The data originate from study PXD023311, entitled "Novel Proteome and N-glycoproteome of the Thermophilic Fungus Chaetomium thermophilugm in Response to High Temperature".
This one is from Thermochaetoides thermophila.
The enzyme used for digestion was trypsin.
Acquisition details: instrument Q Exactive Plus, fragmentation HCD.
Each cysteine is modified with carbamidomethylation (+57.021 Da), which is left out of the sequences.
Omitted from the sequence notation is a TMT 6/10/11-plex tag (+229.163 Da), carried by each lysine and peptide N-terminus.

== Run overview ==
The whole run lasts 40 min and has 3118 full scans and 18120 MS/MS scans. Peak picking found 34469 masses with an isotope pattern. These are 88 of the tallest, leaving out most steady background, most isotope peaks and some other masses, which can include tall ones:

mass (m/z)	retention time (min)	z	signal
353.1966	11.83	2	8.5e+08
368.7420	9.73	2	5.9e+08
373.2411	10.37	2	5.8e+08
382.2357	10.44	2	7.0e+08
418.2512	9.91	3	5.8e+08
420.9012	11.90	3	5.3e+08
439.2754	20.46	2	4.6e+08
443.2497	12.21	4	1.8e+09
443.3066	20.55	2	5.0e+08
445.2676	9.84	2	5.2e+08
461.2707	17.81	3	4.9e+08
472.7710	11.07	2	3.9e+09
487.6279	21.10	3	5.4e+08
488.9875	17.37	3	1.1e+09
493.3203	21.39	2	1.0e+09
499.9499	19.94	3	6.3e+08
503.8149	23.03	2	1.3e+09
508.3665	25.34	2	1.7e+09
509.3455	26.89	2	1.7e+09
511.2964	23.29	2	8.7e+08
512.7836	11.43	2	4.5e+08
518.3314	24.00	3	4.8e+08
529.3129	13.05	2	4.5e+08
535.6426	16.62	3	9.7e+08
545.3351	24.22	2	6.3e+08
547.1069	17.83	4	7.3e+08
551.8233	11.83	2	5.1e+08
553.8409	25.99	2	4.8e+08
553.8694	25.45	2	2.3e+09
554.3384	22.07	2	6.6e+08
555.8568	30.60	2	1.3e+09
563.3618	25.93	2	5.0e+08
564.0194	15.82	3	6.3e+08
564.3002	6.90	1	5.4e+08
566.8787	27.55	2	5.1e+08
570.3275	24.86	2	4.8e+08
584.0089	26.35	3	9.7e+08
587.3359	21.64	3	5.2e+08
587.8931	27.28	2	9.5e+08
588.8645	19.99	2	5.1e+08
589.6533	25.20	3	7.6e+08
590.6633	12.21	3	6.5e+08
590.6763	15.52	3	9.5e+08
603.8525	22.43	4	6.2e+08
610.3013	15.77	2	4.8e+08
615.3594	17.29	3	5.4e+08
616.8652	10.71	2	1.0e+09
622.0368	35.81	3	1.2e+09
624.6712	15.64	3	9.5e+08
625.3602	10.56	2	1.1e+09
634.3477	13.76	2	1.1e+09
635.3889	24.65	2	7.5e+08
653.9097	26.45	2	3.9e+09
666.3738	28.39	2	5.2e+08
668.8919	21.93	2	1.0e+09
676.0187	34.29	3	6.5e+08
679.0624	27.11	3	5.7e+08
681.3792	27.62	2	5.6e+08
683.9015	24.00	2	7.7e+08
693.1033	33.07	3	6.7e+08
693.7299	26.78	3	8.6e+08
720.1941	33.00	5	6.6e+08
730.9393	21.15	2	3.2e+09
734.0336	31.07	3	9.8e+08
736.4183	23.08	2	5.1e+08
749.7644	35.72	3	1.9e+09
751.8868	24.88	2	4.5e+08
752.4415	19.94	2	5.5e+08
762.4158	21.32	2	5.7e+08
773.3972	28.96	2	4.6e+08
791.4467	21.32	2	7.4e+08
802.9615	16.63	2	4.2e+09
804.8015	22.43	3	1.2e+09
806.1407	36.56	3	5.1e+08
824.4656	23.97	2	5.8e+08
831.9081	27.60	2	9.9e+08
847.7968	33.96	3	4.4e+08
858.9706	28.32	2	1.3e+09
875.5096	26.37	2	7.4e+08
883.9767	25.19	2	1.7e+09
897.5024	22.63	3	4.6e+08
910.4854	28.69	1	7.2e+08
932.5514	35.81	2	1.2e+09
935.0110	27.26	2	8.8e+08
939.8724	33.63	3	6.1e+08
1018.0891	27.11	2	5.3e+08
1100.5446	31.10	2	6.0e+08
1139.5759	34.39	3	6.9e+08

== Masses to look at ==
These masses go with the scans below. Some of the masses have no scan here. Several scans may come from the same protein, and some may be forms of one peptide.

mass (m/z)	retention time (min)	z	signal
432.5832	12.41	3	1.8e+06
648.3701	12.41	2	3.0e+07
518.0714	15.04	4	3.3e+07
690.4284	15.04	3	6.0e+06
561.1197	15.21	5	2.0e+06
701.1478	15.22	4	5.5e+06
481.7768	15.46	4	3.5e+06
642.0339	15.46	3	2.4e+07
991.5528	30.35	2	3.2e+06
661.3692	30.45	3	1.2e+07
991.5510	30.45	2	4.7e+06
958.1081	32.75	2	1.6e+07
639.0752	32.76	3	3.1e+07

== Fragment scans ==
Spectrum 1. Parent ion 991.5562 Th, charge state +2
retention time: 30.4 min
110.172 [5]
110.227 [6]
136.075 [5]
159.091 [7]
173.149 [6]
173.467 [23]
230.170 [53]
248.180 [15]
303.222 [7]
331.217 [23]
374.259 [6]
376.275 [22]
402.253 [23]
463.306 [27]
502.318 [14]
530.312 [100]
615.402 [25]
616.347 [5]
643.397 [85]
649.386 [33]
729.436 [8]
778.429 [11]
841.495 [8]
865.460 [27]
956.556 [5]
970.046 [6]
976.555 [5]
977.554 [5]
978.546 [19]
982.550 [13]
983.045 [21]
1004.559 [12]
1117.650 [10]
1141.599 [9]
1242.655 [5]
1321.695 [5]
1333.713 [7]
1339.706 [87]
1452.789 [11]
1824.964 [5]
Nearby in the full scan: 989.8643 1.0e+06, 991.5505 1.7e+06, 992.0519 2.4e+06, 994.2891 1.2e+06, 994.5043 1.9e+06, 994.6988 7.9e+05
Explained peaks: 376.275: y1 +K | 463.306: y2 +S | 649.386: y3 +W | 778.429: y4 +E | 865.460: y5 +S | 978.546: y6 +L | 1141.599: y7 +Y | 1242.655: y8 +T | 1339.706: y9 +P | 1452.789: y10 +L | 331.217: b1 +T | 402.253: b2 +A | 530.312: b3 +Q | 643.397: b4 +L | 841.495: b6 +PT | 1004.559: b7 +Y | 1117.650: b8 +L | 1333.713: b10 +SE | 1321.695: y9-H2O | 303.222: a1 | 374.259: a2 | 502.318: a3 | 615.402: a4 | 982.550: precursor-H2O++ | 983.045: precursor-NH3++ | 136.075: immonium Y | 159.091: immonium W | 230.170: intact tag
Candidate: TAQLPTYLSEWSK
Chance of being right: 99%

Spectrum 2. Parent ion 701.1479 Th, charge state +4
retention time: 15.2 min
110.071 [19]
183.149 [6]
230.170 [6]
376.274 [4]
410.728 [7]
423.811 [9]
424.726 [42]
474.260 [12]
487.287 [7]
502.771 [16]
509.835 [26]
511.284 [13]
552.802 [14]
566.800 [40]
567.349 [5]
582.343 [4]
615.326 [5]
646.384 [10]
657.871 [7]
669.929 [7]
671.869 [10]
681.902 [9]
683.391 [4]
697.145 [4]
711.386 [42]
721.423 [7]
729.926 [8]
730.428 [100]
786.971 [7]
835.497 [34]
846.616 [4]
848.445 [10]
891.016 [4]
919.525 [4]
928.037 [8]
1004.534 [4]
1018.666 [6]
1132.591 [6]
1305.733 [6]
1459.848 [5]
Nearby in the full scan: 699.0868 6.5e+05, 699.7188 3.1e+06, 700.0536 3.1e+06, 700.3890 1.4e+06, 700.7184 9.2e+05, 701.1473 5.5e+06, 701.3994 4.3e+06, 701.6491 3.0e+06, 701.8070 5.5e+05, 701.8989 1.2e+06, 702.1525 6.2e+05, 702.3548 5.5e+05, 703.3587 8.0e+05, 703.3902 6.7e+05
Explained peaks: 376.274: y1 +K | 846.616: y3 +IK | 423.811: y3++ | 1018.666: y5 +GD | 509.835: y5++ | 567.349: y6++ +N(deam) | 646.384: y8++ +GT | 681.902: y9++ +A | 1459.848: y10 +P | 730.428: y10++ | 487.287: y10+++ | 786.971: y11++ +L | 835.497: y12++ +P | 928.037: y14++ +GQ | 582.343: b4 | 711.386: b5 +E | 848.445: b6 +H | 424.726: b6++ | 474.260: b7++ +V | 1004.534: b8 +G | 502.771: b8++ | 1132.591: b9 +Q | 566.800: b9++ | 615.326: b10++ +P | 671.869: b11++ +L | 721.423: y10-H2O++ | 891.016: y13-NH3++ | 919.525: y14-NH3++ | 683.391: a5 | 110.071: immonium H | 230.170: intact tag
Candidate: GPPTEHVGQPLPAGTN(deam)GDIKK
Chance of being right: 99%

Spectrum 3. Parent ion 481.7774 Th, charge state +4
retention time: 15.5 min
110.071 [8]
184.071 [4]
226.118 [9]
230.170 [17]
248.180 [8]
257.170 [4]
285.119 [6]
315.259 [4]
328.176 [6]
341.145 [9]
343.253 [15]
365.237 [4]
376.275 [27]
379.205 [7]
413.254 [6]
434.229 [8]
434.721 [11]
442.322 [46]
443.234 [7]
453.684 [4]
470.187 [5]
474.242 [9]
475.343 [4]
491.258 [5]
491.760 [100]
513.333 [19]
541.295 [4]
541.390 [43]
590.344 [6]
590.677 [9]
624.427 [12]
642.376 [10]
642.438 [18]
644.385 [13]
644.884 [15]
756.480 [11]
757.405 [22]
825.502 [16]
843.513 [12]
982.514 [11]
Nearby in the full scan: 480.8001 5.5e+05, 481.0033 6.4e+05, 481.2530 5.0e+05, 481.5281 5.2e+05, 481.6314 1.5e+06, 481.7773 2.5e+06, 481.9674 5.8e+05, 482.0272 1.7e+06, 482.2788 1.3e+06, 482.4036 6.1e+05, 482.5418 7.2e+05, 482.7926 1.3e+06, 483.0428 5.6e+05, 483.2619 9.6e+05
Explained peaks: 376.275: y1 +K | 513.333: y2 +H | 257.170: y2++ | 642.376: y3 +E | 757.405: y4 +D | 379.205: y4++ | 443.234: y5++ +Q | 982.514: y6 +P | 491.760: y6++ | 328.176: y6+++ | 541.295: y7++ +V | 343.253: b1 +I | 442.322: b2 +V | 541.390: b3 +V | 642.438: b4 +T | 756.480: b5 +N | 843.513: b6 +S | 434.229: y5-H2O++ | 434.721: y5-NH3++ | 624.427: b4-H2O | 825.502: b6-H2O | 315.259: a1 | 226.118: internal-PQ | 341.145: internal-PQD | 470.187: internal-PQDE | 110.071: immonium H | 230.170: intact tag
Candidate: IVVTNSVPQDEHK
Chance of being right: 99%

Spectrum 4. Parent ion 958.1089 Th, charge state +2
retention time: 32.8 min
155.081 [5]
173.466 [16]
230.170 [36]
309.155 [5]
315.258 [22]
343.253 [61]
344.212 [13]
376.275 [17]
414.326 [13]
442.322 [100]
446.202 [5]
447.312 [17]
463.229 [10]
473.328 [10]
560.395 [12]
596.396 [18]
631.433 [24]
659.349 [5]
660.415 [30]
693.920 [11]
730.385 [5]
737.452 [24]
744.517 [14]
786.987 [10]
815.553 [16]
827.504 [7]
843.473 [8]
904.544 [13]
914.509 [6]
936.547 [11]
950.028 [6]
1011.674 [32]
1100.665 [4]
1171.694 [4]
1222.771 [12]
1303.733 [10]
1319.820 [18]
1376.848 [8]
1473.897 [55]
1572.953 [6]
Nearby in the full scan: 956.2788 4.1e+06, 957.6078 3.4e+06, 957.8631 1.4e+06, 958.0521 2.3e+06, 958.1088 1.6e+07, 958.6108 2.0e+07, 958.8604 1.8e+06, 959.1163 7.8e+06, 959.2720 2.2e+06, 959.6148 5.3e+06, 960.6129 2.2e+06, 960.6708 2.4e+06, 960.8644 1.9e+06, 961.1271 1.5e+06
Explained peaks: 376.275: y1 +K | 447.312: y2 +A | 560.395: y3 +L | 631.433: y4 +A | 744.517: y5 +I | 815.553: y6 +A | 1011.674: y8 +PV | 1222.771: y10 +PN | 1319.820: y11 +P | 660.415: y11++ | 1376.848: y12 +G | 1473.897: y13 +P | 737.452: y13++ | 1572.953: y14 +V | 786.987: y14++ | 343.253: b1 +I | 442.322: b2 +V | 596.396: b4 +PG | 904.544: b7 +PPN | 1100.665: b9 +PV | 1171.694: b10 +A | 315.258: a1 | 414.326: a2 | 155.081: internal-PG | 309.155: internal-PPN | 463.229: internal-PGPPN | 230.170: intact tag
Candidate: IVPGPPNPVAIALAK
Chance of being right: 99%

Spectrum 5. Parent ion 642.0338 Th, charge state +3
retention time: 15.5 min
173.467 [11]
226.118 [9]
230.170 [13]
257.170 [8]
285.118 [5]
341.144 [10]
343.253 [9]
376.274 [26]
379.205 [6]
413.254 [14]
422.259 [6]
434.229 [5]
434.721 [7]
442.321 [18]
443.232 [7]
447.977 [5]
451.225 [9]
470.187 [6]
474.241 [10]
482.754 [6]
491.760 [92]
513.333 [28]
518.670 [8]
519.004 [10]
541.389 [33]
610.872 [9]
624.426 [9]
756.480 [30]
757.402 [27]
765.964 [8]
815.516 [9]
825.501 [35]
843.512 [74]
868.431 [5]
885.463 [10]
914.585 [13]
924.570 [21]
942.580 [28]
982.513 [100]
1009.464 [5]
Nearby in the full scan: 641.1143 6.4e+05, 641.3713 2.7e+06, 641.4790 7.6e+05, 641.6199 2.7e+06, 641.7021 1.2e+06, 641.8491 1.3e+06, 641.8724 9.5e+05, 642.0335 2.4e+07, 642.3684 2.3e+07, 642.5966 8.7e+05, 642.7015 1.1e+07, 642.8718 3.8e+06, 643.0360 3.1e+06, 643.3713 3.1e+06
The same neutral mass as scan 3, in a different charge state and at about the same time. Shared peaks include that scan's y1, y2, y2++, y4, y4++, y5++, y6 and y6++.
Explained peaks: 376.274: y1 +K | 513.333: y2 +H | 257.170: y2++ | 757.402: y4 +DE | 379.205: y4++ | 885.463: y5 +Q | 443.232: y5++ | 982.513: y6 +P | 491.760: y6++ | 343.253: b1 +I | 442.321: b2 +V | 541.389: b3 +V | 756.480: b5 +TN | 843.512: b6 +S | 942.580: b7 +V | 868.431: y5-NH3 | 434.229: y5-H2O++ | 434.721: y5-NH3++ | 482.754: y6-H2O++ | 624.426: b4-H2O | 825.501: b6-H2O | 924.570: b7-H2O | 815.516: a6 | 914.585: a7 | 226.118: internal-PQ | 341.144: internal-PQD | 470.187: internal-PQDE | 230.170: intact tag
Candidate: IVVTNSVPQDEHK
Chance of being right: 99%

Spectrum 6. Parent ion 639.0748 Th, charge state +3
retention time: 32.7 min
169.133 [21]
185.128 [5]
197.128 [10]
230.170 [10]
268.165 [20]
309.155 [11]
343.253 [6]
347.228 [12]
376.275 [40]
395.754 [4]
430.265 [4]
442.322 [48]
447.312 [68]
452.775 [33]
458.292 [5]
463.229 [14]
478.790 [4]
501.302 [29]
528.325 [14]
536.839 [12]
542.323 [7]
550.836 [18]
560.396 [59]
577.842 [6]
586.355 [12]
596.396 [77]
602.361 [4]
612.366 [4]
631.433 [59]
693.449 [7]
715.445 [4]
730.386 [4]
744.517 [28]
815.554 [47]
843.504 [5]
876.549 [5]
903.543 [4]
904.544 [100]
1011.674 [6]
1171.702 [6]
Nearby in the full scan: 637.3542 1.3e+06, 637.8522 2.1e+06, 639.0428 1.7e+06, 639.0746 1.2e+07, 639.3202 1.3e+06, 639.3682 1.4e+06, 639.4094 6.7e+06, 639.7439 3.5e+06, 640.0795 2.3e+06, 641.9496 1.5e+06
Same neutral mass as scan 4, in a different charge state and at about the same time. The peaks in common include that scan's b10, y1, y2, y3, y4, y5, y6 and y8.
Explained peaks: 376.275: y1 +K | 447.312: y2 +A | 560.396: y3 +L | 631.433: y4 +A | 744.517: y5 +I | 815.554: y6 +A | 1011.674: y8 +PV | 343.253: b1 +I | 442.322: b2 +V | 596.396: b4 +PG | 693.449: b5 +P | 904.544: b7 +PN | 1171.702: b10 +PVA | 876.549: a7 | 169.133: internal-VP-CO | 185.128: internal-AI | 197.128: internal-VP | 268.165: internal-PVA | 309.155: internal-PPN | 463.229: internal-PGPPN | 230.170: intact tag
Candidate: IVPGPPNPVAIALAK
Chance of being right: 99%

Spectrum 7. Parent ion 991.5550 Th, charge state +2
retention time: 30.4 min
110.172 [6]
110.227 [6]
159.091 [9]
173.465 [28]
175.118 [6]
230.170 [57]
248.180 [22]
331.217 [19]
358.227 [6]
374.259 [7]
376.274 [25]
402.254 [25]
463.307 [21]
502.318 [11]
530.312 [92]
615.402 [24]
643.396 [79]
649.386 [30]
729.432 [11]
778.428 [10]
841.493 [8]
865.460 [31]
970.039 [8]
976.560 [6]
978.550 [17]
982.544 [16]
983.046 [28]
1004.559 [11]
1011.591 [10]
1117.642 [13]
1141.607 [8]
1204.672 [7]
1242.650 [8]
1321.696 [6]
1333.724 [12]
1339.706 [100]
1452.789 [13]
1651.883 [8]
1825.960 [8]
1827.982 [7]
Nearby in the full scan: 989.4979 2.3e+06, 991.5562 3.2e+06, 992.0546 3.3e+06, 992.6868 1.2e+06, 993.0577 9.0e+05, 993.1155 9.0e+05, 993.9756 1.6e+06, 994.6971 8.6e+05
The same precursor as scan 1 and at about the same time. Shared peaks include scan 1's y3, y4, y5, y6, y7, y8, y9 and y10.
Explained peaks: 376.274: y1 +K | 463.307: y2 +S | 649.386: y3 +W | 778.428: y4 +E | 865.460: y5 +S | 978.550: y6 +L | 1141.607: y7 +Y | 1242.650: y8 +T | 1339.706: y9 +P | 1452.789: y10 +L | 1651.883: y12 +AQ | 331.217: b1 +T | 402.254: b2 +A | 530.312: b3 +Q | 643.396: b4 +L | 841.493: b6 +PT | 1004.559: b7 +Y | 1117.642: b8 +L | 1204.672: b9 +S | 1333.724: b10 +E | 1321.696: y9-H2O | 374.259: a2 | 502.318: a3 | 615.402: a4 | 976.560: a7 | 982.544: precursor-H2O++ | 983.046: precursor-NH3++ | 159.091: immonium W | 230.170: intact tag
Candidate: TAQLPTYLSEWSK
Chance of being right: 99%

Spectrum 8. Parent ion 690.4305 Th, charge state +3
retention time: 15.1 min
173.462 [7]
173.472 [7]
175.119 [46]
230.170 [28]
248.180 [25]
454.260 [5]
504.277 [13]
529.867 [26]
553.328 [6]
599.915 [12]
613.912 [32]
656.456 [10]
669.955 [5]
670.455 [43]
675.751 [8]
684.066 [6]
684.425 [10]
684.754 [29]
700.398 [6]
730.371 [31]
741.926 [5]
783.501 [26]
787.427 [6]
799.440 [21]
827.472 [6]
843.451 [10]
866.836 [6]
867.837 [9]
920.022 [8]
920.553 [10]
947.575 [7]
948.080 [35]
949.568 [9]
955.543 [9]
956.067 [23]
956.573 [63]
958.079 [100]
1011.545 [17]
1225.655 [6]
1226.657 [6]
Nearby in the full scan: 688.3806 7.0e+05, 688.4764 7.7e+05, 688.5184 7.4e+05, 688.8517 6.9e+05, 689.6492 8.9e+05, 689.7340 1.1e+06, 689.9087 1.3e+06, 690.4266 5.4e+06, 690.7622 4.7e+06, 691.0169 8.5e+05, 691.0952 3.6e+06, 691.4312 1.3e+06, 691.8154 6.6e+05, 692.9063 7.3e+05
Explained peaks: 175.119: y1 +R | 504.277: y4 +ITD | 730.371: y6 +PE | 843.451: y7 +L | 1011.545: y9 +PA | 741.926: y11++ +KN | 529.867: b3++ +KKN | 613.912: b5++ +PA | 670.455: b6++ +L | 783.501: b8++ +PE | 948.080: b11++ +ITD | 684.425: precursor-H2O+++ | 684.754: precursor-NH3+++ | 230.170: intact tag
Candidate: KKNPALPEITDR
Chance of being right: 90%
Apparently also in the isolation window: SHVFSPDASDPSAQLQR (3+), giving 454.260: b2 | 553.328: b3 | 700.398: b4 | 787.427: b5 | 799.440: y7

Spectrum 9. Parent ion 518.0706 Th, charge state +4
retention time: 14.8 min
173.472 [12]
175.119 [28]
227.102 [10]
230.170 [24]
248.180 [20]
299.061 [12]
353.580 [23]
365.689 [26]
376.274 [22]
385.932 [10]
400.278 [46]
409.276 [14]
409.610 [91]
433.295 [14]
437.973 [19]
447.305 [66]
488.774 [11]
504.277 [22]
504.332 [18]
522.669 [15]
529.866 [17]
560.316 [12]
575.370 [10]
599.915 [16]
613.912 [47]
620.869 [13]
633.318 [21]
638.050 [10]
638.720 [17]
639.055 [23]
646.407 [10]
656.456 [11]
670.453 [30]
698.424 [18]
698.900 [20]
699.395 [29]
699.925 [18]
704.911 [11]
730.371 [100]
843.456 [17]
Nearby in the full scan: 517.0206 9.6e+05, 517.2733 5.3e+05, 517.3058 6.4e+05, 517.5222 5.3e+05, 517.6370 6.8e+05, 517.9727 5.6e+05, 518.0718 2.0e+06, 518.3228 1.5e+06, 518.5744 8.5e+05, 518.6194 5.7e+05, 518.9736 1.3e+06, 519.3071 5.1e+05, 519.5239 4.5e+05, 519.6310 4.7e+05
Same neutral mass as scan 8, in a different charge state and at about the same time. Recurring here: that scan's b3++, b5++, b6++, y1, y4, y6 and y7.
Explained peaks: 175.119: y1 +R | 504.277: y4 +ITD | 633.318: y5 +E | 730.371: y6 +P | 365.689: y6++ | 843.456: y7 +L | 529.866: b3++ +KKN | 353.580: b3+++ | 385.932: b4+++ +P | 613.912: b5++ +A | 409.610: b5+++ | 670.453: b6++ +L | 447.305: b6+++ | 522.669: b8+++ +PE | 227.102: internal-PE | 230.170: intact tag
Candidate: KKNPALPEITDR
Chance of being right: 99%

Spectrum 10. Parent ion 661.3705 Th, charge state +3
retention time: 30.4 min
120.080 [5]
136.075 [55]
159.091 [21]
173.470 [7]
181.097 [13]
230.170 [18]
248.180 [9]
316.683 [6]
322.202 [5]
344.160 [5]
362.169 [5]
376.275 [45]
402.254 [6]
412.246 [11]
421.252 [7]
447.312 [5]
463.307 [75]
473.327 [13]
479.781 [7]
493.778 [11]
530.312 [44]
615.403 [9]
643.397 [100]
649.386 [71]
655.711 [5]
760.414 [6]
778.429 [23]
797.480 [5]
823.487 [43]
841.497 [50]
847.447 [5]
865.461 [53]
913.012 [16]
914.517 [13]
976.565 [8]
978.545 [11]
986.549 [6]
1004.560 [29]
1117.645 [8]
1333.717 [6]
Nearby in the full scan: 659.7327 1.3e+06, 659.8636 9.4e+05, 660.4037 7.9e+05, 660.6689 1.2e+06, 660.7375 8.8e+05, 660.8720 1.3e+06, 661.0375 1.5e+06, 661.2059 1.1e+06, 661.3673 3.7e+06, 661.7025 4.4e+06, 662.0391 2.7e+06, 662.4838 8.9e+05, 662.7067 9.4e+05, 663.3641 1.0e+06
Same neutral mass as scan 7, at another charge and at about the same time. Shared peaks include that scan's b8, b10, y1, y2, y3, y4, y5 and y6.
Explained peaks: 376.275: y1 +K | 463.307: y2 +S | 649.386: y3 +W | 778.429: y4 +E | 865.461: y5 +S | 978.545: y6 +L | 402.254: b2 +TA | 530.312: b3 +Q | 643.397: b4 +L | 841.497: b6 +PT | 1004.560: b7 +Y | 1117.645: b8 +L | 1333.717: b10 +SE | 316.683: y3-NH3++ | 760.414: y4-H2O | 847.447: y5-H2O | 823.487: b6-H2O | 986.549: b7-H2O | 615.403: a4 | 976.565: a7 | 344.160: internal-PTY-H2O | 362.169: internal-PTY | 136.075: immonium Y | 159.091: immonium W | 230.170: intact tag
Candidate: TAQLPTYLSEWSK
Chance of being right: 99%

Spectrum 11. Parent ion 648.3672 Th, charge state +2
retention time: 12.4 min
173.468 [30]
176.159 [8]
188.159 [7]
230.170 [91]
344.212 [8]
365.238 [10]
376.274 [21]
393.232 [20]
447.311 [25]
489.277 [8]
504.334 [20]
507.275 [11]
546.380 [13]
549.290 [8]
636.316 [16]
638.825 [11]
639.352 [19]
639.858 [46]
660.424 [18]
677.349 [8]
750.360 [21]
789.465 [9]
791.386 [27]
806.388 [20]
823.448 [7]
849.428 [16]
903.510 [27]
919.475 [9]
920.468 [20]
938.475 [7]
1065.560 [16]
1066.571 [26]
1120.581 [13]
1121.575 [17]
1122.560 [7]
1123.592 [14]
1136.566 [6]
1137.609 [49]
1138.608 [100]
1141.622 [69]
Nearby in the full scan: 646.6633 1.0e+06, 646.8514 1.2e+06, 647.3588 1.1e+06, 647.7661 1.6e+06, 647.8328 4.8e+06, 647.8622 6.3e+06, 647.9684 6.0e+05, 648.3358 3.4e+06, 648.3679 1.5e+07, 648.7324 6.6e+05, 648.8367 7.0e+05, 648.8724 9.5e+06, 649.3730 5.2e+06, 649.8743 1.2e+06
Explained peaks: 376.274: y1 +K | 447.311: y2 +A | 546.380: y3 +V | 660.424: y4 +N | 789.465: y5 +E | 903.510: y6 +N | 393.232: b1 +Y | 507.275: b2 +N | 636.316: b3 +E | 750.360: b4 +N | 849.428: b5 +V | 920.468: b6 +A | 365.238: a1 | 639.858: precursor-NH3++ | 230.170: intact tag
Candidate: YNENVAK
Chance of being right: 99%

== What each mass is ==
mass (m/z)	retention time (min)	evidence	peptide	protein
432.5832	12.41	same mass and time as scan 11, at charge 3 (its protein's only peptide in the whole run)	YNENVAK	Putative GTP-binding protein (G0S7G1) (rests on one peptide)
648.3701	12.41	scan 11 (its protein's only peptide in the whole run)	YNENVAK	Putative GTP-binding protein (G0S7G1) (rests on one peptide)
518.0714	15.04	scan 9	KKNPALPEITDR	Translocation protein SEC62 (G0S8L3)
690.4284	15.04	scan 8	KKNPALPEITDR	Translocation protein SEC62 (G0S8L3)
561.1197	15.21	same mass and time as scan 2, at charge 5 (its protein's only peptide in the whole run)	GPPTEHVGQPLPAGTN(deam)GDIKK	Gaba permease-like protein (G0RYT3) (rests on one peptide)
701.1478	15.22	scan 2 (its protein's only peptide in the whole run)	GPPTEHVGQPLPAGTN(deam)GDIKK	Gaba permease-like protein (G0RYT3) (rests on one peptide)
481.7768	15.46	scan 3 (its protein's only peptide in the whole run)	IVVTNSVPQDEHK	ribose-phosphate diphosphokinase (G0RXY6) (rests on one peptide)
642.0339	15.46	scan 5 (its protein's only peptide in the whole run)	IVVTNSVPQDEHK	ribose-phosphate diphosphokinase (G0RXY6) (rests on one peptide)
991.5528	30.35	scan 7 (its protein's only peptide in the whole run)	TAQLPTYLSEWSK	Putative chromatin structure remodeling complex protein (G0S882) (rests on one peptide)
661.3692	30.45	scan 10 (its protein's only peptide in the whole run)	TAQLPTYLSEWSK	Putative chromatin structure remodeling complex protein (G0S882) (rests on one peptide)
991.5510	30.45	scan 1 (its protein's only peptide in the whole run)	TAQLPTYLSEWSK	Putative chromatin structure remodeling complex protein (G0S882) (rests on one peptide)
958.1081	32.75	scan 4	IVPGPPNPVAIALAK	Translocation protein SEC62 (G0S8L3)
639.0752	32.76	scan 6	IVPGPPNPVAIALAK	Translocation protein SEC62 (G0S8L3)

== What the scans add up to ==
- Scans 4, 6, 8 and 9: 2 peptides of Translocation protein SEC62 (CTHT_0038490, G0S8L3, Chaetomium thermophilum). These scans cover residues 138-152 and 193-204 of its 423 residues.